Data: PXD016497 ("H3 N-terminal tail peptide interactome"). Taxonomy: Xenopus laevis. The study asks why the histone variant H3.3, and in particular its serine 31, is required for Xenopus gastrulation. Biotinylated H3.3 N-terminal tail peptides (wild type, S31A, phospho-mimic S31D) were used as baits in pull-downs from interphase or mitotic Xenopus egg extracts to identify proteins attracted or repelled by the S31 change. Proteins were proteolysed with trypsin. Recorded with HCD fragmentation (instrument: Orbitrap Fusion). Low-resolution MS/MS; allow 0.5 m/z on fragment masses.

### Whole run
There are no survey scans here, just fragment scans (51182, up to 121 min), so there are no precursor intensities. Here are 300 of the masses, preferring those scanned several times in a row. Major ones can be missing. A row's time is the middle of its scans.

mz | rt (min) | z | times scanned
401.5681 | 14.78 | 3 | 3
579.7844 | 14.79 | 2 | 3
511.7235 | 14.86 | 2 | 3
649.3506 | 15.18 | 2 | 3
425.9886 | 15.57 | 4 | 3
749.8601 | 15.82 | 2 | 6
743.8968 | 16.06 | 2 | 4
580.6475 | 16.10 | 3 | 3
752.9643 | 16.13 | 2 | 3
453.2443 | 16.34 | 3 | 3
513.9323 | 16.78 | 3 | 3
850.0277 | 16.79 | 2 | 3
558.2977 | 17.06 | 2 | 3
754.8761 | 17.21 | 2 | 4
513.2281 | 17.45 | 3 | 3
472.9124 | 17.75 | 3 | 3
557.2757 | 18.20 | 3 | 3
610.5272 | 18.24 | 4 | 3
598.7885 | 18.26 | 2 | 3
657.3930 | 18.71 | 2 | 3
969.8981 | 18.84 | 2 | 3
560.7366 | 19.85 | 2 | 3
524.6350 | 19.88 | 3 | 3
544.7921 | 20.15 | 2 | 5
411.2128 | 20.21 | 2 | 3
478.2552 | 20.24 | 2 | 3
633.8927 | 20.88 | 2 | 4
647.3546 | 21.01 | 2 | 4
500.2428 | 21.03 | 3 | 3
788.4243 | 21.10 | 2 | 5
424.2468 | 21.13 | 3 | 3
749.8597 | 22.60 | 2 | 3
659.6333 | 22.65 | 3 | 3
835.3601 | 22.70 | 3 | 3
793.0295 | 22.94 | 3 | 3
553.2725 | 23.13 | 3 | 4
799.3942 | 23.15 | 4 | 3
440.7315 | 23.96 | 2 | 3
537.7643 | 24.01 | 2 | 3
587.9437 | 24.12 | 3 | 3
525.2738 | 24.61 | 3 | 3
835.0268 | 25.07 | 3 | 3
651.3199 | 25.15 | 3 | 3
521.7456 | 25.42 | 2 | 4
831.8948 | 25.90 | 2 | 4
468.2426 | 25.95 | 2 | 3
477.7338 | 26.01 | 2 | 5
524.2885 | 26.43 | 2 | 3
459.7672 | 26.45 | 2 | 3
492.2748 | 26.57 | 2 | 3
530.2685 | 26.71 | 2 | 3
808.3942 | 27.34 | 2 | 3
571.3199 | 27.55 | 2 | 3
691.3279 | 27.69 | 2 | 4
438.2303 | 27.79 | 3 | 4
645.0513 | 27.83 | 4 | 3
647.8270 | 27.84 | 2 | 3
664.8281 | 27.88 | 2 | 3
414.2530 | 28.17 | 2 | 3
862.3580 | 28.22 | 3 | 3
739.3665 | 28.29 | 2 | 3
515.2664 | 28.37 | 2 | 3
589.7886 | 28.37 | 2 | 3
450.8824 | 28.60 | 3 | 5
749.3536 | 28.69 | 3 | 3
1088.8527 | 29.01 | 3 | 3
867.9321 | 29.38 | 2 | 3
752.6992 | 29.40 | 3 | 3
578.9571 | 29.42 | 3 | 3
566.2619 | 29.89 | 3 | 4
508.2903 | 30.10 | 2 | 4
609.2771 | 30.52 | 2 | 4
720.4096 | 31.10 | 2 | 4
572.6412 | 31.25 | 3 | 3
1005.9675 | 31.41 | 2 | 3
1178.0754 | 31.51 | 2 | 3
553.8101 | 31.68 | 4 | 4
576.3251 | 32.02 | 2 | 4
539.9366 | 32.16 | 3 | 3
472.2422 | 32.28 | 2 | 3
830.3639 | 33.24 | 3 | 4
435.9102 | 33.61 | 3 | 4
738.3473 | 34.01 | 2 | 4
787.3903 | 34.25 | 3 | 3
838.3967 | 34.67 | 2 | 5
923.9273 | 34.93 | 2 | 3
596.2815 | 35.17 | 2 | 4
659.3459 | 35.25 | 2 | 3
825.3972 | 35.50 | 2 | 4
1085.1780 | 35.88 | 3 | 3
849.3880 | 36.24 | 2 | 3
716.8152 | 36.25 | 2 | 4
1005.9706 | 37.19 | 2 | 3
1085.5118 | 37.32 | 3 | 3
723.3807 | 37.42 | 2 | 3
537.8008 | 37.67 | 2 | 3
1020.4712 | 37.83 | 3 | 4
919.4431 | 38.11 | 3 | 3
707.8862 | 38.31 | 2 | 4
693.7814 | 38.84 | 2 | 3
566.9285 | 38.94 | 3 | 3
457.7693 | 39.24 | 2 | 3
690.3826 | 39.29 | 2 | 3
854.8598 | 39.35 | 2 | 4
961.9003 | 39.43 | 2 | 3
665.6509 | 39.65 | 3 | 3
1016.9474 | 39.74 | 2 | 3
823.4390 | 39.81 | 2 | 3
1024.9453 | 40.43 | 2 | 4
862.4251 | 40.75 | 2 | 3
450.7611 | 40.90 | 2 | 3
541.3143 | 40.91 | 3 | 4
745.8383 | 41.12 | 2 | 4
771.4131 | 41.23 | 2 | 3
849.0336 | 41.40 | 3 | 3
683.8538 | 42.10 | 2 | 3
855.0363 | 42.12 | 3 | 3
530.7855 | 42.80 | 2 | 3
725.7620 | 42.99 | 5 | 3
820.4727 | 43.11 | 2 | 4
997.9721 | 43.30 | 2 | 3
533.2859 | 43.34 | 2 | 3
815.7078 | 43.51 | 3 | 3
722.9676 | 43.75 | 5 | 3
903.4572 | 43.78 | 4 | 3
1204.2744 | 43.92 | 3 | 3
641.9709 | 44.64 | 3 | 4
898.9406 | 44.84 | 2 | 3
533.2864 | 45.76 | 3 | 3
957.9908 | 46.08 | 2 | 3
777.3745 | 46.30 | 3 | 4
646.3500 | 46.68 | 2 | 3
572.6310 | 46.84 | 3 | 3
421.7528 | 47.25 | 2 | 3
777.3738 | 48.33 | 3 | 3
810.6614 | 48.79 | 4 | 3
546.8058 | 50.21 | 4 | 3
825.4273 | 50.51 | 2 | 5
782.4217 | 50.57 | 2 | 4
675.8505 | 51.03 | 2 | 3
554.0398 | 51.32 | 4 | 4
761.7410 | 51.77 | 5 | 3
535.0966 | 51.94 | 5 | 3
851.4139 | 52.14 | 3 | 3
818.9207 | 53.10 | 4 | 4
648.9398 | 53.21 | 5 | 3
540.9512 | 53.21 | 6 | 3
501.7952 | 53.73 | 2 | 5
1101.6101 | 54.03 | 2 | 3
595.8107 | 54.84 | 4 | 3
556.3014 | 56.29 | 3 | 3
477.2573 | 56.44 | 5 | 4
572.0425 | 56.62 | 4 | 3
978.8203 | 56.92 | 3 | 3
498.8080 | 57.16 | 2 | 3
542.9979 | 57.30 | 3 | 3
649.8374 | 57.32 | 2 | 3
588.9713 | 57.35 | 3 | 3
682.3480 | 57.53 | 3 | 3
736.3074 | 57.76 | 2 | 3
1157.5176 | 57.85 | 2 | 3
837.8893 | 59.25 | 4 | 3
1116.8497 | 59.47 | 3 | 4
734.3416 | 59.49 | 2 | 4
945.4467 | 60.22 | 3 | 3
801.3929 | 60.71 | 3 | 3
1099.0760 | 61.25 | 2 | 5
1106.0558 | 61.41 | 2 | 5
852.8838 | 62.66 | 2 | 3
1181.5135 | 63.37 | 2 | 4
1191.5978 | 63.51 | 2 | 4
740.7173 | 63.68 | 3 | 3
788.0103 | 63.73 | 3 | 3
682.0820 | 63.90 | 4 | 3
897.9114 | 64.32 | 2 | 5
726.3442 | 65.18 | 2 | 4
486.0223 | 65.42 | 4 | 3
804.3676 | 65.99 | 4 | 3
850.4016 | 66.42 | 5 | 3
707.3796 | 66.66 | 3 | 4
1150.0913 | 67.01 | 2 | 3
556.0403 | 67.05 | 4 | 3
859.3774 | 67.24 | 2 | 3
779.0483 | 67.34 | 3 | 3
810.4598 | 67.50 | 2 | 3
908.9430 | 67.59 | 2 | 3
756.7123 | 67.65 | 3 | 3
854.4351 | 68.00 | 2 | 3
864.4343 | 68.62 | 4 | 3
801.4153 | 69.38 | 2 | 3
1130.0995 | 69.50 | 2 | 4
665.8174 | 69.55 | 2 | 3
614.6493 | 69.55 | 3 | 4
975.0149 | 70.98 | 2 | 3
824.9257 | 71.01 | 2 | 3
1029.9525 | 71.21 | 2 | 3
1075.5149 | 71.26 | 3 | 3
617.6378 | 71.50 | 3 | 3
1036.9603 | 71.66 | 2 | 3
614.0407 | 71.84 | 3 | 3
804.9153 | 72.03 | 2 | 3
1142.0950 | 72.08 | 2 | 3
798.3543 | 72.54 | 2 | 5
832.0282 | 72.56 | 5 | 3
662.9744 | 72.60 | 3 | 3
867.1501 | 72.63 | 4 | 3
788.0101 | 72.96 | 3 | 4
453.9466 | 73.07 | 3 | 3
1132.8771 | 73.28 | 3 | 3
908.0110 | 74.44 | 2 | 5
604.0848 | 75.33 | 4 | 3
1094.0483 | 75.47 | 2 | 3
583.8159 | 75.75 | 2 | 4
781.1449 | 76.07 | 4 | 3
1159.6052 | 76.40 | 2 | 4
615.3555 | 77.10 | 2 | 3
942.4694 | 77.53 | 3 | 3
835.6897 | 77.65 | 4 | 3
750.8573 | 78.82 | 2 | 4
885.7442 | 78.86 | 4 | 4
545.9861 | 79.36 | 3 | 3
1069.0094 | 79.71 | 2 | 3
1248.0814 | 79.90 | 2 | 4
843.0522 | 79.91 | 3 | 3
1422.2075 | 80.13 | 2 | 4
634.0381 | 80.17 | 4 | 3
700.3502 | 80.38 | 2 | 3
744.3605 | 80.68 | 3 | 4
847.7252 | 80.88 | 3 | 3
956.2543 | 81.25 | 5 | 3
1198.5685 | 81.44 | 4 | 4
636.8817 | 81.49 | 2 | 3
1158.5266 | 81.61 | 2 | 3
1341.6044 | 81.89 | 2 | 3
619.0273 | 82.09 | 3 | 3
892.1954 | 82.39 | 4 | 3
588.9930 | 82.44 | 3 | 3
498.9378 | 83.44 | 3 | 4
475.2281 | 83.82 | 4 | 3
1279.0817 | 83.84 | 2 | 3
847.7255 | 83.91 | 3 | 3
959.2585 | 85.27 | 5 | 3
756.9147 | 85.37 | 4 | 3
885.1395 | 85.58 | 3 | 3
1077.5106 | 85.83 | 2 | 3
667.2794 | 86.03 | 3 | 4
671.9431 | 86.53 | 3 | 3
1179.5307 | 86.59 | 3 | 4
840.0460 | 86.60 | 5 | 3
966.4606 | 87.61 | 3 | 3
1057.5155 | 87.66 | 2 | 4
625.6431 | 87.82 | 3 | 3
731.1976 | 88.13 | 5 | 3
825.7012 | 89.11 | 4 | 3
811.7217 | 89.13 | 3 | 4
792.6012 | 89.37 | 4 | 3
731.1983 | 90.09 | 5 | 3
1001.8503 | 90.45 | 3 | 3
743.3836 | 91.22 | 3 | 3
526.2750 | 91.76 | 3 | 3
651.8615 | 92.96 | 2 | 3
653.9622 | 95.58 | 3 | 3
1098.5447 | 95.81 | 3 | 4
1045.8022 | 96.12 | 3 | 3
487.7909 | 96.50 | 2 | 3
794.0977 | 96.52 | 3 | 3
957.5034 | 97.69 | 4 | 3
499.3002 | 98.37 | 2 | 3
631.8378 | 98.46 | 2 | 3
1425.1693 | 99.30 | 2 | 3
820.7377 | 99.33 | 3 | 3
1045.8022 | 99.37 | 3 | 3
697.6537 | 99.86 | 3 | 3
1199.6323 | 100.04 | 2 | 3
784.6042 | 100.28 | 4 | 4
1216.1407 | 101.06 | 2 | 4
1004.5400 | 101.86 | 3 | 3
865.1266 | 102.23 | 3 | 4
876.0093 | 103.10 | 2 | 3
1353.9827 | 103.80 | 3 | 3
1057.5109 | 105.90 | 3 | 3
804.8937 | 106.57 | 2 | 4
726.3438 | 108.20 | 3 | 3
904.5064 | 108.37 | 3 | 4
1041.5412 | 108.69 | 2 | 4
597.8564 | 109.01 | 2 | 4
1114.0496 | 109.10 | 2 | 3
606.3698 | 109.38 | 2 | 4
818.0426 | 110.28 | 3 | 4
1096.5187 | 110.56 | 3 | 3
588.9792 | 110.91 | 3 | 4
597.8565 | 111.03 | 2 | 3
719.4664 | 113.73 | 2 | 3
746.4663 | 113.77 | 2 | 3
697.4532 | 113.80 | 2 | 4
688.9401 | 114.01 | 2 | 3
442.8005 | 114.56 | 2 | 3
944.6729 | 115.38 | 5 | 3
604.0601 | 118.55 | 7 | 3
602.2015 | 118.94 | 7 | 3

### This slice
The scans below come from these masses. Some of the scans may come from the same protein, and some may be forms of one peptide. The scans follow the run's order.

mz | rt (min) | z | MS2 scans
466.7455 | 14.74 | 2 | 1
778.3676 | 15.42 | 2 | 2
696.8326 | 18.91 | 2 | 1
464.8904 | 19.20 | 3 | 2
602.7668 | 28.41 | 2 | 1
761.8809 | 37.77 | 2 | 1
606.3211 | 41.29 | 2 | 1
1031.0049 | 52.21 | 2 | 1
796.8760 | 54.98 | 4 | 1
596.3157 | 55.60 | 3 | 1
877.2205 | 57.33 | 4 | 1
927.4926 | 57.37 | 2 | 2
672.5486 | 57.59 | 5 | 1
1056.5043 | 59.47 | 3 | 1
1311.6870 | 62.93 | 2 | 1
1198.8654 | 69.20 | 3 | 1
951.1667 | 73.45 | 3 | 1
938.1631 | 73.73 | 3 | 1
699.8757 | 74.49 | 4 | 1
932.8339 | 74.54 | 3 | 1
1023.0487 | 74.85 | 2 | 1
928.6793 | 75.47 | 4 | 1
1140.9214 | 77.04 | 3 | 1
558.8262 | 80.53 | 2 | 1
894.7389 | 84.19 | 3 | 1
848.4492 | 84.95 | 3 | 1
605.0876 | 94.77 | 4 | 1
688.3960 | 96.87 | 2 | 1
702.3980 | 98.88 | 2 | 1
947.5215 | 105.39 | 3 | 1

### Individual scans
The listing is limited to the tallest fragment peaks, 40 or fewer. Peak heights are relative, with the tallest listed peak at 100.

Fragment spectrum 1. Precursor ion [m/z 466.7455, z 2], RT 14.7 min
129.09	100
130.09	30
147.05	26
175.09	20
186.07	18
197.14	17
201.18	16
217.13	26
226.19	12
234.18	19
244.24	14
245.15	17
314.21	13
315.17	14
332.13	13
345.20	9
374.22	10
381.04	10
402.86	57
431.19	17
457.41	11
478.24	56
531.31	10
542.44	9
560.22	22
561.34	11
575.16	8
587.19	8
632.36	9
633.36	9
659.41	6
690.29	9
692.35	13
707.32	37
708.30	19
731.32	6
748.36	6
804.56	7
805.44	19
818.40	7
Fragment annotation: {"147.05": "y1 +K", "332.13": "y3 +QG", "431.19": "y4 +V", "560.22": "y5 +E", "707.32": "y6 +F", "804.56": "y7 +P", "402.86": "y7 2+", "226.19": "b3 +GAP", "186.07": "y2-H2O", "314.21": "y3-H2O", "315.17": "y3-NH3", "690.29": "y6-NH3", "129.09": "b2 or y1-H2O", "561.34": "y5 isotope", "708.30": "y6 isotope"}
Putative peptide: GAPFEVQGK, 0.99
Source protein: Aminoacyl tRNA synthetase complex-interacting multifunctional protein 1 S homeolog isoform X1 (aimp1.S, A0A8J0TR51)

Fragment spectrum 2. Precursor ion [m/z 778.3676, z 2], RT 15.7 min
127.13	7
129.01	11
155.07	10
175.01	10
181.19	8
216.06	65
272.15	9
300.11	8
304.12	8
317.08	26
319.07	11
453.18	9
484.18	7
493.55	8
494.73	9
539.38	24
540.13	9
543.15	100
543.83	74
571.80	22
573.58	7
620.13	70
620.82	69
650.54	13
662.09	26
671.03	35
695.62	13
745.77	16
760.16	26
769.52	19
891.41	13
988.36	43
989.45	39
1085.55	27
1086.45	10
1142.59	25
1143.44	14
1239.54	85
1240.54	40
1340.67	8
Fragment annotation: {"175.01": "y1 +R", "319.07": "y3 +GS", "891.41": "y8", "988.36": "y9 +P", "494.73": "y9 2+", "1085.55": "y10 +P", "543.15": "y10 2+", "1142.59": "y11 +G", "571.80": "y11 2+", "1239.54": "y12 +P", "620.13": "y12 2+", "1340.67": "y13 +T", "671.03": "y13 2+", "216.06": "b2 +SQ", "317.08": "b3 +T", "300.11": "b3-NH3", "453.18": "b5-H2O", "540.13": "a6", "769.52": "precursor-H2O 2+", "1086.45": "y10 isotope", "1143.44": "y11 isotope", "1240.54": "y12 isotope"}
Putative peptide: SQTPGPPGSNQWGSR, 0.99
Source protein: DAZ-associated protein 1 (dazap1, Q98SJ2)

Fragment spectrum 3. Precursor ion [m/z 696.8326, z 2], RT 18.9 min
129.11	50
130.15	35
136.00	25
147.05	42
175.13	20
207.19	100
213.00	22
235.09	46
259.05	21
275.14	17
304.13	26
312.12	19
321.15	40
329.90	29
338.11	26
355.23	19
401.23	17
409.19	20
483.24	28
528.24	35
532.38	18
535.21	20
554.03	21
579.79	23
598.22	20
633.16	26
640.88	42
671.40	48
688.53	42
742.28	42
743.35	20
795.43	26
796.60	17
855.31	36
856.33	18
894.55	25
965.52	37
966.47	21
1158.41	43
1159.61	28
Fragment annotation: {"147.05": "y1 +K", "321.15": "y3 +SS", "671.40": "y6 +HNV", "742.28": "y7 +A", "855.31": "y8 +I", "528.24": "y10 2+ +AE", "1158.41": "y11 +C", "579.79": "y11 2+", "235.09": "b2 +SF", "338.11": "b3 +C", "409.19": "b4 +A", "129.11": "y1-H2O", "304.13": "y3-NH3", "633.16": "b6-H2O", "207.19": "a2", "743.35": "y7 isotope", "856.33": "y8 isotope"}
Putative peptide: SFCAEIAHNVSSK, 0.99
Source protein: 60S ribosomal protein L32 (XELAEV_18023939mg, A0A974D5Y4)

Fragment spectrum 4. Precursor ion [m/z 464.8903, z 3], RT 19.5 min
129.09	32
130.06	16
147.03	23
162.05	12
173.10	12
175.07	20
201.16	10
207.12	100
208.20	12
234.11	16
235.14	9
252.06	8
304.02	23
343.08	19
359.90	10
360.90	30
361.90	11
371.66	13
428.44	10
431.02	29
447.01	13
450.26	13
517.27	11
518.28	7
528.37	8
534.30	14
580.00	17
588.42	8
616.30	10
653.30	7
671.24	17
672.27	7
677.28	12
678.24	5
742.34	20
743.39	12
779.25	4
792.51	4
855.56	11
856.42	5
The same neutral mass as scan 3, in a different charge state. Recurring here: scan 3's y1, y6, y7, y8 and y11 2+.
Fragment annotation: {"147.03": "y1 +K", "234.11": "y2 +S", "534.30": "y5 +NVS", "671.24": "y6 +H", "742.34": "y7 +A", "371.66": "y7 2+", "855.56": "y8 +I", "428.44": "y8 2+", "580.00": "y11 2+ +CAE", "129.09": "y1-H2O", "517.27": "y5-NH3", "207.12": "a2", "672.27": "y6 isotope", "743.39": "y7 isotope", "856.42": "y8 isotope"}
Putative peptide: SFCAEIAHNVSSK, 0.99
Source protein: 60S ribosomal protein L32 (XELAEV_18023939mg, A0A974D5Y4)

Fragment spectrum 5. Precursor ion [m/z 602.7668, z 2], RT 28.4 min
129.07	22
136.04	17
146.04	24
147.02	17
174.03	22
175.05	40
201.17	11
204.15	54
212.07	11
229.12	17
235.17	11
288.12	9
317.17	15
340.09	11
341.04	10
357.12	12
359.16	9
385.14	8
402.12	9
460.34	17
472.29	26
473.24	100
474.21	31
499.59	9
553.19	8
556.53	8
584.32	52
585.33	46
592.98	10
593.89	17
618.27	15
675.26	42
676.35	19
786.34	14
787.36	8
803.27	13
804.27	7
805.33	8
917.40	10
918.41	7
Fragment annotation: {"204.15": "y2 +GK", "317.17": "y3 +I", "618.27": "y6 +GDE", "675.26": "y7 +G", "803.27": "y8 +Q", "917.40": "y9 +N", "174.03": "b1 +(+42.01)-M", "288.12": "b2 +N", "402.12": "b3 +N", "129.07": "y1-H2O", "786.34": "y8-NH3", "385.14": "b3-NH3", "146.04": "a1", "593.89": "precursor-H2O 2+", "676.35": "y7 isotope", "787.36": "y8-NH3 isotope", "804.27": "y8 isotope", "918.41": "y9 isotope"}
Putative peptide: (+42.01)-MNNQGGDEIGK, 0.99
Source protein: DAZ-associated protein 1 (dazap1, Q98SJ2)

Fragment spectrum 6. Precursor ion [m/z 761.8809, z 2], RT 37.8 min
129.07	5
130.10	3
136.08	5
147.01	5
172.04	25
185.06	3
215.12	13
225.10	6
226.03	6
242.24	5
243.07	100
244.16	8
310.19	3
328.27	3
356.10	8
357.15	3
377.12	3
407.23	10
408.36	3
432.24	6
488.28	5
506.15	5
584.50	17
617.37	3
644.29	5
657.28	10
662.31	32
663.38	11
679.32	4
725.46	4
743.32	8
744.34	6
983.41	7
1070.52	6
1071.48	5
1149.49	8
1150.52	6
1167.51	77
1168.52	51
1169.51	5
Fragment annotation: {"147.01": "y1 +K", "310.19": "y2 +Y", "407.23": "y3 +P", "662.31": "y6 +PGT", "983.41": "y9 +GYT", "1070.52": "y10 +S", "1167.51": "y11 +P", "584.50": "y11 2+", "172.04": "b2 +NG", "243.07": "b3 +A", "356.10": "b4 +I", "129.07": "y1-H2O", "644.29": "y6-H2O", "1149.49": "y11-H2O", "225.10": "b3-H2O", "226.03": "b3-NH3", "743.32": "b8-NH3", "215.12": "a3", "328.27": "a4", "136.08": "Y immonium", "408.36": "y3 isotope", "663.38": "y6 isotope", "1071.48": "y10 isotope", "1168.52": "y11 isotope"}
Putative peptide: NGAIPSGYTPGTPYK, 0.99
Source protein: Myelin-associated neurite-outgrowth inhibitor (fam168b, Q0IHC4)

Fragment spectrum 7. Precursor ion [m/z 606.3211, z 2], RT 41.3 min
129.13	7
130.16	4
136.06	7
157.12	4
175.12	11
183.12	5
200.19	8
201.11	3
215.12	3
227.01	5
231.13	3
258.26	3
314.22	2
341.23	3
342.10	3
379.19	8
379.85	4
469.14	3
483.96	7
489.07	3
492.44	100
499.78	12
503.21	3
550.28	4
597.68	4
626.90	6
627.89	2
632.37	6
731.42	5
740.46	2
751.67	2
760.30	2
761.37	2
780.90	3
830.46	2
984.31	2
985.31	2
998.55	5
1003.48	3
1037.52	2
Fragment annotation: none
Putative peptide: not identified

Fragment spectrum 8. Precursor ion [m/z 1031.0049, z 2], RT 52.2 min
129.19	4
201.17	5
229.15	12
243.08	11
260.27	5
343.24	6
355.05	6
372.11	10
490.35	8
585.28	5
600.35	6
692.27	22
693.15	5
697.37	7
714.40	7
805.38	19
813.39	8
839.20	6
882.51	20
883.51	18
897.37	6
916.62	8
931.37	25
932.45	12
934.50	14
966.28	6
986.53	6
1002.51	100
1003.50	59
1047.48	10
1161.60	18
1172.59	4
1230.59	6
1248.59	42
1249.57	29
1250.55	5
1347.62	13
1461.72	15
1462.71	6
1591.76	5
Fragment annotation: {"260.27": "y2 +LK", "490.35": "y4 +TE", "692.27": "y6 +SD", "805.38": "y7 +I", "934.50": "y8 +E", "1047.48": "y9 +L", "1161.60": "y10 +N", "1248.59": "y11 +S", "1347.62": "y12 +V", "1461.72": "y13 +N", "229.15": "b2 +VE", "343.24": "b3 +N", "600.35": "b5 +QE", "714.40": "b6 +N", "813.39": "b7 +V", "129.19": "y1-H2O", "243.08": "y2-NH3", "372.11": "y3-NH3", "1230.59": "y11-H2O", "697.37": "b6-NH3", "882.51": "b8-H2O", "201.17": "a2", "986.53": "a9", "693.15": "y6 isotope", "1249.57": "y11 isotope", "1462.71": "y13 isotope"}
Putative peptide: VENQENVSNLEISDTELK, 0.99
Source protein: Adenylyl cyclase-associated protein (cap1.S, Q8UVR6)

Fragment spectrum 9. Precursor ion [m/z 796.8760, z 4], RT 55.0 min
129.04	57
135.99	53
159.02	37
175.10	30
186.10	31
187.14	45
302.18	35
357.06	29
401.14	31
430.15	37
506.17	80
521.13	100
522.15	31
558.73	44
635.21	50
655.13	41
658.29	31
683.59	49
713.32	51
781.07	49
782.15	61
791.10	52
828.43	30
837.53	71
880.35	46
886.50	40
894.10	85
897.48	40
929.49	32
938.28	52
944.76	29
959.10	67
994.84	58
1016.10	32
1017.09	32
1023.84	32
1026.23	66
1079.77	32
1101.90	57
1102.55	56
Fragment annotation: {"506.17": "y6", "635.21": "y7 +E", "782.15": "y8 +F", "897.48": "y9 +D", "1026.23": "y10 +E", "938.28": "y18 2+", "959.10": "b15 2+", "1016.10": "b17 2+ +GG", "1079.77": "b18 2+ +Q", "129.04": "y1-H2O", "186.10": "y2-H2O", "135.99": "Y immonium"}
Putative peptide: M(+15.99)RLEKEIETYHN(+0.98)LLEGGQEDFESSGAGK, 0.50 or M(+15.99)RLEKEIETYHNLLEGGQ(+0.98)EDFESSGAGK, 0.15 or M(+15.99)RLEKEIETYHNLLEGGQEDFESSGAGK selected as M+1, 0.10
Source protein: Keratin, type I cytoskeletal 9 (KRT9, P35527, Homo sapiens) (or a close relative), a common contaminant, if the peptide is right

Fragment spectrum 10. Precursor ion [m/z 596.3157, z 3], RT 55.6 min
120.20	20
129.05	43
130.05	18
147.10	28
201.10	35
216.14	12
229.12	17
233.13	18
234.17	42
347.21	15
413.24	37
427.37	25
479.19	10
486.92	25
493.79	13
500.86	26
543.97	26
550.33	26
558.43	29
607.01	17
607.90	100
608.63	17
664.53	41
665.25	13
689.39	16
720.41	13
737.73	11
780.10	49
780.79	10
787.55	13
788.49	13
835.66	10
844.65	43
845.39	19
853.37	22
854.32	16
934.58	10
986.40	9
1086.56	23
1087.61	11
Fragment annotation: {"147.10": "y1 +K", "500.86": "y9 2+", "558.43": "y15 3+", "486.92": "b9 2+", "608.63": "b11 2+ +KD", "664.53": "b12 2+ +L", "129.05": "y1-H2O"}
Putative peptide: NSATYYSKGKDLLAQK, 0.90
Source protein: BAR/IMD domain-containing adapter protein 2 (baiap2.L, A0A8J1LUQ6)

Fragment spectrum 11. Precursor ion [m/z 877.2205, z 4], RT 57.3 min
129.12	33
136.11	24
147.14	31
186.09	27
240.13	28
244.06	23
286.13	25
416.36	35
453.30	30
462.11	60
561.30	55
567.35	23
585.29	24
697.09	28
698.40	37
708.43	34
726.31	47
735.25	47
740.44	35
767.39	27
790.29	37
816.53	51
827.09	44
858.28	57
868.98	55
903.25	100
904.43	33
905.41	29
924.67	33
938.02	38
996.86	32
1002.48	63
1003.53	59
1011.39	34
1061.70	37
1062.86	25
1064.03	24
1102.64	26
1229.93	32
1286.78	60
Fragment annotation: {"147.14": "y1 +K", "816.53": "y8", "903.25": "y9 +S", "1002.48": "y10 +V", "1229.93": "y13 +GAV", "1286.78": "y14 +G", "286.13": "b3 +EGV", "708.43": "b7", "726.31": "b14 2+", "1011.39": "b19 2+", "129.12": "y1-H2O", "453.30": "b9-H2O 2+", "904.43": "y9 isotope"}
Putative peptide: EGVVHSVNTVAEKTKEQANVVGGAVVSGVNQVATK, 0.90
Source protein: Gamma-synuclein (XELAEV_18034947mg, A0A974CET7)

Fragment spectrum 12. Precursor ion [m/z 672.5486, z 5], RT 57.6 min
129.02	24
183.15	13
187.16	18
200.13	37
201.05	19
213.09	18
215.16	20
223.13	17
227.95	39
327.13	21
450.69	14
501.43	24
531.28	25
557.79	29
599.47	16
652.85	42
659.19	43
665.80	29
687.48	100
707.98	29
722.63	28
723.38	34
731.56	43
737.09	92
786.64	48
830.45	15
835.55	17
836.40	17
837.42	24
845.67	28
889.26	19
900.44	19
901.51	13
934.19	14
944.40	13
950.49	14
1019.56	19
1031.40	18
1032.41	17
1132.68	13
Fragment annotation: {"531.28": "y4", "659.19": "y5 +Q", "830.45": "y7 +NG", "944.40": "y8 +N", "1031.40": "y9 +S", "665.80": "y12 2+ +GEL", "731.56": "y13 2+ +M", "900.44": "b8", "450.69": "b8 2+", "501.43": "b9 2+ +T", "687.48": "b13 2+", "737.09": "b14 2+ +V", "786.64": "b15 2+ +V", "1019.56": "b29 3+", "129.02": "y1-H2O", "901.51": "b8 isotope"}
Putative peptide: IRHVDAHATLSDGVVVQVMGELSNNGQPMRK, 0.99
Source protein: G3BP stress granule assembly factor 2 L homeolog isoform X1 (g3bp2.L, A0A8J0UCJ4)

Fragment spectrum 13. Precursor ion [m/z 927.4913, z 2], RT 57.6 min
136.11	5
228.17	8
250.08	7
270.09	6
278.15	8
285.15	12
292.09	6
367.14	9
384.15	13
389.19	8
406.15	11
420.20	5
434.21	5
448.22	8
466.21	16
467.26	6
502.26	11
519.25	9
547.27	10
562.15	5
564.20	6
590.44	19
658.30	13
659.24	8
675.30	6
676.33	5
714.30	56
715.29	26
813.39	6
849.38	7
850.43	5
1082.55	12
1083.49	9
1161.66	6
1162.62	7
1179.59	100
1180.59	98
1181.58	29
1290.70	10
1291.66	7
Fragment annotation: {"714.30": "y7", "813.39": "y8 +V", "1082.55": "y11 +PTA", "1179.59": "y12 +P", "590.44": "y12 2+", "849.38": "y16 2+", "270.09": "b3 +VGI", "384.15": "b4 +N", "547.27": "b5 +Y", "675.30": "b6 +Q", "1161.66": "y12-H2O", "1162.62": "y12-NH3", "1290.70": "y13-NH3", "367.14": "b4-NH3", "658.30": "b6-NH3", "519.25": "a5", "136.11": "Y immonium", "715.29": "y7 isotope", "1083.49": "y11 isotope", "1291.66": "y13-NH3 isotope"}
Putative peptide: VGINYQPPTAVPNGDLAK, 0.90
Source protein: Tubulin alpha chain (tuba5.L, A0A1L8HEI6)

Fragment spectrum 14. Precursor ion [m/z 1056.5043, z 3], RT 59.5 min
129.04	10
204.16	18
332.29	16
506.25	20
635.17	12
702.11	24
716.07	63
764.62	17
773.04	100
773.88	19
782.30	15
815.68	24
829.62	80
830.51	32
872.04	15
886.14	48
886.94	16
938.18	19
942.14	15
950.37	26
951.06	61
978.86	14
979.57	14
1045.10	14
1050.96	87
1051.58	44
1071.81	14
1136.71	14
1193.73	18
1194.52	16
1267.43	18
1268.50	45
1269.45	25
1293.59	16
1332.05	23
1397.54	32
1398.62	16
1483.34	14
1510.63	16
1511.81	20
Fragment annotation: {"204.16": "y2 +GK", "332.29": "y4 +GA", "506.25": "y6 +SS", "635.17": "y7 +E", "782.30": "y8 +F", "1268.50": "y13", "1397.54": "y14 +E", "1510.63": "y15 +L", "938.18": "y18 2+ +HNL", "1293.59": "b10", "716.07": "b11 2+ +H", "773.04": "b12 2+ +N", "829.62": "b13 2+ +L", "886.14": "b14 2+ +L", "950.37": "b15 2+ +E", "978.86": "b16 2+ +G", "1071.81": "b18 2+ +GQ", "1193.73": "b20 2+ +ED", "1267.43": "b21 2+ +F", "1332.05": "b22 2+ +E", "129.04": "y1-H2O", "1269.45": "y13 isotope", "1398.62": "y14 isotope"}
Putative peptide: MRLEKEIETYHNLLEGGQEDFESSGAGK, 0.90
Source protein: Keratin, type I cytoskeletal 9 (KRT9, P35527, Homo sapiens) (or a close relative), a common contaminant

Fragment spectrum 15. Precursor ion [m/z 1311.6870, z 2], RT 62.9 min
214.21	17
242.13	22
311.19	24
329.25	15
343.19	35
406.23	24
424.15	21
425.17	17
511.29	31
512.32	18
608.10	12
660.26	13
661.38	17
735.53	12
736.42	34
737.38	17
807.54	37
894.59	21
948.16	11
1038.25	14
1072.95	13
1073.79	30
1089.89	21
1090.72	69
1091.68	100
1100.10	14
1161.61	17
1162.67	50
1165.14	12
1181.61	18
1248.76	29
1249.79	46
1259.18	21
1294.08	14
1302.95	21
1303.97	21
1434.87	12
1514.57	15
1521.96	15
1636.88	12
Fragment annotation: {"343.19": "y3 +PVK", "511.29": "y5 +PA", "736.42": "y7 +PQ", "807.54": "y8 +A", "894.59": "y9 +S", "1090.72": "y11 +PV", "1161.61": "y12 +A", "1248.76": "y13 +S", "1434.87": "y15 +SV", "1521.96": "y16 +S", "1636.88": "y17 +D", "242.13": "b2 +QI", "329.25": "b3 +S", "311.19": "b3-H2O", "424.15": "b4-H2O", "214.21": "a2", "1302.95": "precursor-H2O 2+", "737.38": "y7 isotope"}
Putative peptide: QISIPTSTSADSSVSAPVSAPQPAPVK, 0.99
Source protein: Aminoacyl tRNA synthetase complex-interacting multifunctional protein 1 S homeolog isoform X1 (aimp1.S, A0A8J0TR51)

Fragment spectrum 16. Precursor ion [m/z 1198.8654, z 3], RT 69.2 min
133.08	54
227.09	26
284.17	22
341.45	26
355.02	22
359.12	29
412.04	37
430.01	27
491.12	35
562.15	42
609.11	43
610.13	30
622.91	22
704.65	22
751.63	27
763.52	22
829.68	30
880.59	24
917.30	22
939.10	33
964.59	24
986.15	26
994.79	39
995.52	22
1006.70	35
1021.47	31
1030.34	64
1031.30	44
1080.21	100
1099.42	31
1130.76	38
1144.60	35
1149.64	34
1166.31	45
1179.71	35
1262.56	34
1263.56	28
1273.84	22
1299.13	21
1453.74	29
Fragment annotation: {"133.08": "y1 +N", "491.12": "y5", "562.15": "y6 +A", "359.12": "b3 +KDD", "609.11": "b5 +LH", "1262.56": "b11", "751.63": "b14 2+ +PAA", "880.59": "b16 2+ +EE", "994.79": "b18 2+ +DL", "1030.34": "b19 2+ +A", "1179.71": "b22 2+ +VEA", "227.09": "b2-NH3", "622.91": "b11-H2O 2+", "763.52": "b7 or b21 3+", "1263.56": "b11 isotope"}
Putative peptide: KDDLHPGQLEEPAAEEDLAVEATESTEQAGDGEN, 0.90
Source protein: Gamma-synuclein (XELAEV_18034947mg, A0A974CET7)

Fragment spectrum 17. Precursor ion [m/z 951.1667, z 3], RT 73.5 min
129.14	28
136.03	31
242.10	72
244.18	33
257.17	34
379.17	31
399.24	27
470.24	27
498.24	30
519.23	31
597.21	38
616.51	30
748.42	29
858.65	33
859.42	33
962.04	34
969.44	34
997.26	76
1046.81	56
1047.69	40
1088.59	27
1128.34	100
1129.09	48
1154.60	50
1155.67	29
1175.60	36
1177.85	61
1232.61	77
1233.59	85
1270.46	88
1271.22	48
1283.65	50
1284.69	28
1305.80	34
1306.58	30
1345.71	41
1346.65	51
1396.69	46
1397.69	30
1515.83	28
Fragment annotation: {"244.18": "y4 2+", "616.51": "y5 +E", "1088.59": "y10", "1175.60": "y11 +S", "1232.61": "y12 +G", "1345.71": "y13 +L", "1515.83": "y15 +GL", "997.26": "y19 2+", "1046.81": "y20 2+ +V", "1128.34": "y21 2+ +Y", "1177.85": "y22 2+ +V", "1270.46": "y25 2+ +GGA", "1305.80": "y26 2+ +A", "242.10": "b3 +AGL", "498.24": "b7", "597.21": "b8 +V", "859.42": "b10 +YV", "257.17": "y2-H2O", "399.24": "a6", "129.14": "b2 or y1-H2O", "470.24": "a7 or y4-NH3", "136.03": "Y immonium"}
Putative peptide: AGLAGGAVYVAYDQGLLGSGTQGEEVLKK, 0.99
Source protein: MICOS complex subunit MIC13 (LOC108713429, A0A1L8HXM2)

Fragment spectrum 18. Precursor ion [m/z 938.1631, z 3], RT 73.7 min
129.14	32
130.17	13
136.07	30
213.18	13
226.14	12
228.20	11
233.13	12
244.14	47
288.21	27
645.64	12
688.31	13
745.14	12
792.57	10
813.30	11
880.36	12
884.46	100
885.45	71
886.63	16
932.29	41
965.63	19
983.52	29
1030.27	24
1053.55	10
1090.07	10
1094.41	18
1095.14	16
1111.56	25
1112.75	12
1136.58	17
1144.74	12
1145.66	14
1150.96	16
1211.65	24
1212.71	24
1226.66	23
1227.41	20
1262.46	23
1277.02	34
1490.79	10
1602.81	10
Fragment annotation: {"288.21": "y2 +IR", "688.31": "y6", "884.46": "y8 +PV", "983.52": "y9 +V", "792.57": "y14 2+", "1094.41": "y19 2+", "1150.96": "y20 2+ +L", "813.30": "y21 3+ +H", "213.18": "b2 +VI", "745.14": "b12 2+", "1602.81": "b13 +L", "880.36": "b23 3+", "1111.56": "y10 or b19 2+", "932.29": "precursor-H2O 3+", "136.07": "Y immonium", "885.45": "y8 isotope"}
Putative peptide: VIYHLDEEETPYLVKVPVPSTDIR, 0.90
Source protein: a variant or close relative of Segment polarity protein dishevelled homolog DVL-2 isoform X1 (dvl2.L, A0A8J1MGW3)

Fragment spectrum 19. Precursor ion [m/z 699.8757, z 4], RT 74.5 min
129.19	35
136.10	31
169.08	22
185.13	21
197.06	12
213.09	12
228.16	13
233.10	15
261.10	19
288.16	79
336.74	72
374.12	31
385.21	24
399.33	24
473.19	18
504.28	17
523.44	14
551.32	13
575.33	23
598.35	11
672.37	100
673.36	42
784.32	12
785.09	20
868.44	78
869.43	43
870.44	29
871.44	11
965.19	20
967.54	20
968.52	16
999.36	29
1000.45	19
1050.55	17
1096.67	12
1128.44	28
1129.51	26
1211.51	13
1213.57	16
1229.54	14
Fragment annotation: {"288.16": "y2 +IR", "504.28": "y4 +TD", "575.33": "y5 +A", "672.37": "y6 +P", "336.74": "y6 2+", "868.44": "y8 +PV", "967.54": "y9 +V", "784.32": "y14 2+", "523.44": "y14 3+", "213.09": "b2 +VI", "999.36": "b8", "1128.44": "b9 +E", "1229.54": "b10 +T", "965.19": "b16 2+", "385.21": "y3-H2O", "185.13": "a2", "598.35": "a5 or y11 2+", "1211.51": "b10-H2O or y21 2+", "136.10": "Y immonium", "673.36": "y6 isotope", "869.43": "y8 isotope", "1000.45": "b8 isotope", "1129.51": "b9 isotope"}
Putative peptide: VIYHLDEEETPYLVKVPVPATDIR, 0.99
Source protein: Segment polarity protein dishevelled homolog DVL-2 isoform X1 (dvl2.L, A0A8J1MGW3)

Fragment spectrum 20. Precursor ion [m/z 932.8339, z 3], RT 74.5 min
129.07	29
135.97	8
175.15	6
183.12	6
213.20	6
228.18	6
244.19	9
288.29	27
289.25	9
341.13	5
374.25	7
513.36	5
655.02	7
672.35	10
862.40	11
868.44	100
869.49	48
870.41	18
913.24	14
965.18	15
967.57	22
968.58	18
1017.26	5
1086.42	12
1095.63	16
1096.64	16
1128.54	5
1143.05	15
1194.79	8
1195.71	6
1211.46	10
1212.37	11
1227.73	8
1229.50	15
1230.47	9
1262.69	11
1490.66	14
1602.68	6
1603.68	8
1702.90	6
The same neutral mass as scan 19, at another charge and at about the same time. Recurring here: scan 19's b2, b9, b10, b16 2+, y6, y8 and y9.
Fragment annotation: {"175.15": "y1 +R", "672.35": "y6", "868.44": "y8 +PV", "967.57": "y9 +V", "1095.63": "y10 +K", "1194.79": "y11 +V", "1086.42": "y19 2+", "1143.05": "y20 2+ +L", "862.40": "y22 3+ +YH", "213.20": "b2 +VI", "513.36": "b4 +YH", "1128.54": "b9", "1229.50": "b10 +T", "1602.68": "b13 +PYL", "965.18": "b16 2+ +VKV", "288.29": "y2 or y5 2+", "1211.46": "y21 2+ or b10-H2O", "135.97": "Y immonium", "869.49": "y8 isotope", "1195.71": "y11 isotope", "1230.47": "b10 isotope", "1603.68": "b13 isotope"}
Putative peptide: VIYHLDEEETPYLVKVPVPATDIR, 0.99
Source protein: Segment polarity protein dishevelled homolog DVL-2 isoform X1 (dvl2.L, A0A8J1MGW3)

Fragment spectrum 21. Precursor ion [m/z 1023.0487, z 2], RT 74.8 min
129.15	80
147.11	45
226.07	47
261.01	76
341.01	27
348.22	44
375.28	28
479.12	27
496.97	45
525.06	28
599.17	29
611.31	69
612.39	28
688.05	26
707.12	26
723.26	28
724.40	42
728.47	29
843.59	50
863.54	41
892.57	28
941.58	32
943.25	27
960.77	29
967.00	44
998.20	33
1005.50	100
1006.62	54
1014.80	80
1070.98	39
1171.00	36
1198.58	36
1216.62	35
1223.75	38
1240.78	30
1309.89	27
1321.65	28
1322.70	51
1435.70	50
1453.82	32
Fragment annotation: {"147.11": "y1 +K", "348.22": "y3 +SN", "479.12": "y4 +M", "723.26": "y6 +LM", "1321.65": "y11", "843.59": "y14 2+ +HNI", "611.31": "b5", "724.40": "b6 +I", "1223.75": "b10", "1322.70": "b11 +V", "1435.70": "b12 +L", "129.15": "y1-H2O", "707.12": "b6-NH3", "261.01": "y2 or b2", "612.39": "b5 isotope"}
Putative peptide: FLVHNIKELEVLMMSNK, 0.99
Source protein: 60S ribosomal protein L32 (XELAEV_18023939mg, A0A974D5Y4)

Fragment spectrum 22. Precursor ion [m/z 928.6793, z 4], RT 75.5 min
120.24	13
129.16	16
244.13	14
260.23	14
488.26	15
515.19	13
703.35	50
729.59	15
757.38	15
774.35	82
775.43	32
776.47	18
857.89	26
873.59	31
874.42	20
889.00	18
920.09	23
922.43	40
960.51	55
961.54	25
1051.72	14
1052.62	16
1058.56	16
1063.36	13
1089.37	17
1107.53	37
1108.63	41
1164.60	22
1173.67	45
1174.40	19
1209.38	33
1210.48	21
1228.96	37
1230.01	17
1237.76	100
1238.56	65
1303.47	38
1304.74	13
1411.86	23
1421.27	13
Fragment annotation: {"260.23": "y2 +LK", "488.26": "y4 +EV", "703.35": "y6 +SQ", "774.35": "y7 +A", "873.59": "y8 +V", "960.51": "y9 +S", "1107.53": "y10 +F", "1238.56": "y11 +M", "1052.62": "y27 3+", "729.59": "b12 2+", "857.89": "b14 2+ +QE", "922.43": "b15 2+ +E", "1051.72": "b17 2+ +EE", "1173.67": "b19 2+ +ED", "1209.38": "b20 2+ +A", "1237.76": "b21 2+ +G", "1303.47": "b22 2+ +M", "757.38": "y7-NH3", "1164.60": "b19-H2O 2+", "1228.96": "b21-H2O 2+ or b21-NH3 2+", "775.43": "y7 isotope", "874.42": "y8 isotope", "961.54": "y9 isotope"}
Putative peptide: IADKELTDRNWDQEEEEEDAGMFSVASQEVLK, 0.90
Source protein: Nuclear pore complex protein Nup50 (XELAEV_18016672mg, A0A974D9M1)

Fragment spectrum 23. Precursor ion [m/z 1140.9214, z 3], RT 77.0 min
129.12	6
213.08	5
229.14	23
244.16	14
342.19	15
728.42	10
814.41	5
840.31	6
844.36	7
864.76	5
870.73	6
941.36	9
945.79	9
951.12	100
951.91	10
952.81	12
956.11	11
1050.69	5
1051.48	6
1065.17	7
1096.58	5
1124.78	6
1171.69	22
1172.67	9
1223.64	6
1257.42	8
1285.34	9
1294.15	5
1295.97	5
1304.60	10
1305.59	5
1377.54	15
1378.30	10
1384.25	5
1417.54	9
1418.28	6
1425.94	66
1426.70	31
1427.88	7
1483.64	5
Fragment annotation: {"244.16": "y2 +PK", "728.42": "y6", "1223.64": "y11", "1171.69": "y21 2+", "814.41": "y22 3+ +V", "1285.34": "y24 2+ +GA", "1377.54": "y26 2+ +PS", "1425.94": "y27 2+ +P", "951.12": "y27 3+", "1483.64": "y28 2+ +D", "229.14": "b2 +VE", "342.19": "b3 +I", "129.12": "y1-H2O", "1051.48": "y9-H2O"}
Putative peptide: VEILDPPSGAVPGDRITFQGFPGEPDKELNPK selected as M+1, 0.90
Source protein: Aminoacyl tRNA synthetase complex-interacting multifunctional protein 1 S homeolog isoform X1 (aimp1.S, A0A8J0TR51)

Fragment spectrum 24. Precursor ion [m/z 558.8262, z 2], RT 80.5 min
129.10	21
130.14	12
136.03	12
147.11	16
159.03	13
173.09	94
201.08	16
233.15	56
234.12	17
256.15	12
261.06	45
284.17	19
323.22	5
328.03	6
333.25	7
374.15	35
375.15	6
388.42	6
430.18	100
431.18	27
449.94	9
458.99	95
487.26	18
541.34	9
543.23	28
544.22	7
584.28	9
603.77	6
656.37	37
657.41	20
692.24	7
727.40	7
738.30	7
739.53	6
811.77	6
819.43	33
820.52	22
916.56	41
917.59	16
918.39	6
Fragment annotation: {"147.11": "y1 +K", "333.25": "y2 +W", "430.18": "y3 +P", "543.23": "y4 +L", "656.37": "y5 +I", "819.43": "y6 +Y", "916.56": "y7 +P", "458.99": "y7 2+", "201.08": "b2 +SL", "129.10": "y1-H2O", "173.09": "a2", "136.03": "Y immonium", "159.03": "W immonium", "431.18": "y3 isotope", "544.22": "y4 isotope", "657.41": "y5 isotope", "820.52": "y6 isotope", "917.59": "y7 isotope"}
Putative peptide: SLPYILPWK, 0.99
Source protein: Gametocyte specific factor 1 L homeolog isoform X1 (gtsf1.L, A0A8J0UCM1)

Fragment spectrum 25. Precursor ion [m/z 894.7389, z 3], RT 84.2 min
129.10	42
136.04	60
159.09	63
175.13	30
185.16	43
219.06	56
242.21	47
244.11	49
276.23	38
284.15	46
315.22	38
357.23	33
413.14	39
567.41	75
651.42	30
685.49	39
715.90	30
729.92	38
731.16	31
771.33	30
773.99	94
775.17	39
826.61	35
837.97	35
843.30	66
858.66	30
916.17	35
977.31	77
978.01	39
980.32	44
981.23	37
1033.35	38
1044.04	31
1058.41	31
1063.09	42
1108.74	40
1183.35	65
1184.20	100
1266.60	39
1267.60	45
Fragment annotation: {"175.13": "y1 +R", "1184.20": "y23 2+", "980.32": "b9", "977.31": "b20 2+", "159.09": "a2", "136.04": "Y immonium"}
Putative peptide: EGESFATEESTPGGAPGYQGNRTPSR, 0.60
Source protein: LysM and putative peptidoglycan-binding domain-containing protein 1 (lysmd1, Q5PQ30), if the peptide is right

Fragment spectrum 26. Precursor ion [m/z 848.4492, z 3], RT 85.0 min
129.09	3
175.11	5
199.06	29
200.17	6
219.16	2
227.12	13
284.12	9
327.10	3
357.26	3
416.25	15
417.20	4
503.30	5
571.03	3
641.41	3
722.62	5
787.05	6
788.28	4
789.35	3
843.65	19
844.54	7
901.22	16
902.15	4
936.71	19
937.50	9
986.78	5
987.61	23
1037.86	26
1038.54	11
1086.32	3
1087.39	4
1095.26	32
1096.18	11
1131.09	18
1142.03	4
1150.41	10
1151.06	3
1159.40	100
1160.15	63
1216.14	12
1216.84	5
Fragment annotation: {"175.11": "y1 +R", "416.25": "y4 +GIA", "722.62": "y14 2+", "787.05": "y15 2+ +E", "843.65": "y16 2+ +L", "901.22": "y17 2+ +D", "936.71": "y18 2+ +A", "1037.86": "y20 2+ +TT", "1095.26": "y21 2+ +D", "1159.40": "y23 2+ +GA", "227.12": "b2 +IL", "284.12": "b3 +G", "199.06": "a2", "417.20": "y4 isotope"}
Putative peptide: ILGADTTADLEETGRVLSIGDGIAR, 0.99
Source protein: ATP synthase F(1) complex subunit alpha, mitochondrial (atp5f1a, P08428)

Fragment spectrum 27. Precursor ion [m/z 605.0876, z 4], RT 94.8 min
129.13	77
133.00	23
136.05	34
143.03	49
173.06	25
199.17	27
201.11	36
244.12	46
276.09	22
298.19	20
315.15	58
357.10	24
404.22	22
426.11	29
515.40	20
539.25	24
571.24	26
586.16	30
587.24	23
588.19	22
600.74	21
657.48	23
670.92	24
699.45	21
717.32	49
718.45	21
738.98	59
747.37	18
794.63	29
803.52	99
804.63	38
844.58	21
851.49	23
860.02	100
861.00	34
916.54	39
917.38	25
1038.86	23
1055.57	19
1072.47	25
Fragment annotation: {"276.09": "y2 +EK", "404.22": "y3 +K", "717.32": "y6 +SLL", "1072.47": "y9 +QQV", "657.48": "y11 2+ +LK", "738.98": "y12 2+ +Y", "803.52": "y13 2+ +E", "860.02": "y14 2+ +I", "916.54": "y15 2+ +I", "143.03": "b2 +AA", "586.16": "b6", "129.13": "y1-H2O", "1055.57": "y9-NH3", "244.12": "a3", "699.45": "y6-H2O or b7", "136.05": "Y immonium", "718.45": "y6 isotope"}
Putative peptide: AAEADQIIEYLKQQVSLLKEK, 0.99
Source protein: a variant or close relative of Aminoacyl tRNA synthetase complex-interacting multifunctional protein 1 S homeolog isoform X1 (aimp1.S, A0A8J0TR51)

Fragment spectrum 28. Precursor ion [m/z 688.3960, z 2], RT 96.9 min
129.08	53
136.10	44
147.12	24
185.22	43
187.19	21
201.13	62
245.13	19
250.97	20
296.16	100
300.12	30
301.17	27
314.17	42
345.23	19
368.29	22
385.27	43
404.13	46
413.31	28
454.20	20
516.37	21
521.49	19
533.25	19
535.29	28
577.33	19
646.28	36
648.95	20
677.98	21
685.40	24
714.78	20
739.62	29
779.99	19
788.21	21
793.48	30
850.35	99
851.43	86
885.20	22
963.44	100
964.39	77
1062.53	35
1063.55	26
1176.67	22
Fragment annotation: {"147.12": "y1 +K", "404.13": "y4 +ADA", "533.25": "y5 +E", "646.28": "y6 +L", "793.48": "y7 +F", "850.35": "y8 +G", "963.44": "y9 +L", "1062.53": "y10 +V", "201.13": "b2 +LS", "314.17": "b3 +L", "413.31": "b4 +V", "129.08": "y1-H2O", "296.16": "b3-H2O", "385.27": "a4", "964.39": "y9 isotope", "1063.55": "y10 isotope"}
Putative peptide: LSLVLGFLEADAK, 0.99
Source protein: a variant or close relative of DNA (cytosine-5)-methyltransferase (dnmt1, Q6GQH0)

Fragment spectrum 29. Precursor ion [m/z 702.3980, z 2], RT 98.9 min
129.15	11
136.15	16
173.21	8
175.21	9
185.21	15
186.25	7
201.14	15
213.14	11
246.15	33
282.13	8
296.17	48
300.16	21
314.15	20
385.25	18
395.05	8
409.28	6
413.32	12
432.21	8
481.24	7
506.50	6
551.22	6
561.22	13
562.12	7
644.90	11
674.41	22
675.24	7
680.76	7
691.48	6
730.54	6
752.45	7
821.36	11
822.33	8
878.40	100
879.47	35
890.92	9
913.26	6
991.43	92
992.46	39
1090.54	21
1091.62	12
Fragment annotation: {"175.21": "y1 +R", "246.15": "y2 +A", "432.21": "y4 +AD", "561.22": "y5 +E", "674.41": "y6 +L", "821.36": "y7 +F", "878.40": "y8 +G", "991.43": "y9 +L", "1090.54": "y10 +V", "201.14": "b2 +LS", "314.15": "b3 +L", "413.32": "b4 +V", "730.54": "b7 +LGF", "296.17": "b3-H2O", "173.21": "a2", "385.25": "a4", "675.24": "y6 isotope", "879.47": "y8 isotope", "992.46": "y9 isotope", "1091.62": "y10 isotope"}
Putative peptide: LSLVLGFLEADAR, 0.99
Source protein: DNA (cytosine-5)-methyltransferase (dnmt1, Q6GQH0)

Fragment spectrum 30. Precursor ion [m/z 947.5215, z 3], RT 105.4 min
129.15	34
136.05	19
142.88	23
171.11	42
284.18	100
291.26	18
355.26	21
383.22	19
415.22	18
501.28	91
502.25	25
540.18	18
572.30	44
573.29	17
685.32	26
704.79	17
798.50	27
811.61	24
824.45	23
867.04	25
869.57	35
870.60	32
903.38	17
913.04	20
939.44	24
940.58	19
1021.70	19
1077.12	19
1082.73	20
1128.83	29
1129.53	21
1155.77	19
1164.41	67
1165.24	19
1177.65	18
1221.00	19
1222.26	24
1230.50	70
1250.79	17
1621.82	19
Fragment annotation: {"291.26": "y3 +SGK", "501.28": "y5 +PL", "572.30": "y6 +A", "685.32": "y7 +L", "798.50": "y8 +I", "869.57": "y9 +A", "1621.82": "y16", "811.61": "y16 2+", "939.44": "y18 2+ +QQ", "1128.83": "y21 2+ +SQY", "1164.41": "y22 2+ +A", "171.11": "b2 +GI", "284.18": "b3 +L", "383.22": "b4 +V", "129.15": "y1-H2O", "355.26": "a4", "136.05": "Y immonium", "502.25": "y5 isotope", "573.29": "y6 isotope"}
Putative peptide: GILVMASQYQQPAEKDLVAILAPLSGK, 0.99
Source protein: Adenylyl cyclase-associated protein (cap1.S, Q8UVR6)

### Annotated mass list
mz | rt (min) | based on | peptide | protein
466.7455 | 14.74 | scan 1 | GAPFEVQGK | aimp1.S
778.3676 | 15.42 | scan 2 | SQTPGPPGSNQWGSR | dazap1
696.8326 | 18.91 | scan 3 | SFCAEIAHNVSSK | 60S ribosomal protein L32 (A0A974D5Y4)
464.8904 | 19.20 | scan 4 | SFCAEIAHNVSSK | 60S ribosomal protein L32 (A0A974D5Y4)
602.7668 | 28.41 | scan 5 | (+42.01)-MNNQGGDEIGK | dazap1
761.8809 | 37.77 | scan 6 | NGAIPSGYTPGTPYK | fam168b
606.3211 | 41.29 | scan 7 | no label | -
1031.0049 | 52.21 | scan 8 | VENQENVSNLEISDTELK | cap1.S
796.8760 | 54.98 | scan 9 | M(+15.99)RLEKEIETYHN(+0.98)LLEGGQEDFESSGAGK (uncertain) | KRT9 of Homo sapiens (or a close relative), a contaminant, if the peptide is right
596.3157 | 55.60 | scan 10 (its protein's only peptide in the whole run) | NSATYYSKGKDLLAQK | baiap2.L (rests on one peptide)
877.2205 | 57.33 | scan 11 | EGVVHSVNTVAEKTKEQANVVGGAVVSGVNQVATK | Gamma-synuclein (A0A974CET7)
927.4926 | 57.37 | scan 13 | VGINYQPPTAVPNGDLAK | tuba5.L
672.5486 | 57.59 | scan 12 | IRHVDAHATLSDGVVVQVMGELSNNGQPMRK | g3bp2.L
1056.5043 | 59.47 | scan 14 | MRLEKEIETYHNLLEGGQEDFESSGAGK | KRT9 of Homo sapiens (or a close relative), a contaminant
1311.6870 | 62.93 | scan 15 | QISIPTSTSADSSVSAPVSAPQPAPVK | aimp1.S
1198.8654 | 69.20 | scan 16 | KDDLHPGQLEEPAAEEDLAVEATESTEQAGDGEN | Gamma-synuclein (A0A974CET7)
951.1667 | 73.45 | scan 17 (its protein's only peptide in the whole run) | AGLAGGAVYVAYDQGLLGSGTQGEEVLKK | MICOS complex subunit MIC13 (A0A1L8HXM2) (rests on one peptide)
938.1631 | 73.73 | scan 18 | VIYHLDEEETPYLVKVPVPSTDIR | a variant or close relative of dvl2.L
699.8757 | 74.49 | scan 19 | VIYHLDEEETPYLVKVPVPATDIR | dvl2.L
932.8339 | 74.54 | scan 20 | VIYHLDEEETPYLVKVPVPATDIR | dvl2.L
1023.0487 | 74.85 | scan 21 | FLVHNIKELEVLMMSNK | 60S ribosomal protein L32 (A0A974D5Y4)
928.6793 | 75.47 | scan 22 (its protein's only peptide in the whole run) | IADKELTDRNWDQEEEEEDAGMFSVASQEVLK | Nuclear pore complex protein Nup50 (A0A974D9M1) (rests on one peptide)
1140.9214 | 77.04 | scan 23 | VEILDPPSGAVPGDRITFQGFPGEPDKELNPK selected as M+1 | aimp1.S
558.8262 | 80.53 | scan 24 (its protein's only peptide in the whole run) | SLPYILPWK | gtsf1.L (rests on one peptide)
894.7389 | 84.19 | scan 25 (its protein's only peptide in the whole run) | EGESFATEESTPGGAPGYQGNRTPSR (uncertain) | lysmd1, if the peptide is right (rests on one peptide)
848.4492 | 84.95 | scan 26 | ILGADTTADLEETGRVLSIGDGIAR | atp5f1a
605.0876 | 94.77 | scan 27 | AAEADQIIEYLKQQVSLLKEK | a variant or close relative of aimp1.S
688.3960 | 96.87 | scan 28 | LSLVLGFLEADAK | a variant or close relative of dnmt1
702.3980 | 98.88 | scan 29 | LSLVLGFLEADAR | dnmt1
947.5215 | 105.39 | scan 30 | GILVMASQYQQPAEKDLVAILAPLSGK | cap1.S

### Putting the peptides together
- Scans 1, 15, 23 and 27: 4 peptides of Aminoacyl tRNA synthetase complex-interacting multifunctional protein 1 S homeolog isoform X1 (aimp1.S, A0A8J0TR51) or of its close relatives.
- Scans 2 and 5: 2 peptides of DAZ-associated protein 1 (dazap1, Q98SJ2). These scans cover residues 1-11 and 196-210 of its 360 residues.
- Scans 3, 4 and 21: 2 peptides of 60S ribosomal protein L32 (XELAEV_18023939mg, A0A974D5Y4). These scans cover residues 109-138 of its 167 residues.
- Scans 8 and 30: 2 peptides of Adenylyl cyclase-associated protein (cap1.S, Q8UVR6). These scans cover residues 79-105 and 331-348 of its 475 residues.
- Scans 11 and 16: 2 peptides of Gamma-synuclein (XELAEV_18034947mg, A0A974CET7). These scans cover residues 46-80 and 97-130 of its 130 residues.
- Scans 18, 19 and 20: 2 peptides of Segment polarity protein dishevelled homolog DVL-2 isoform X1 (dvl2.L, A0A8J1MGW3) or of its close relatives.
- Scans 28 and 29: 2 peptides of DNA (cytosine-5)-methyltransferase (dnmt1, Q6GQH0) or of its close relatives.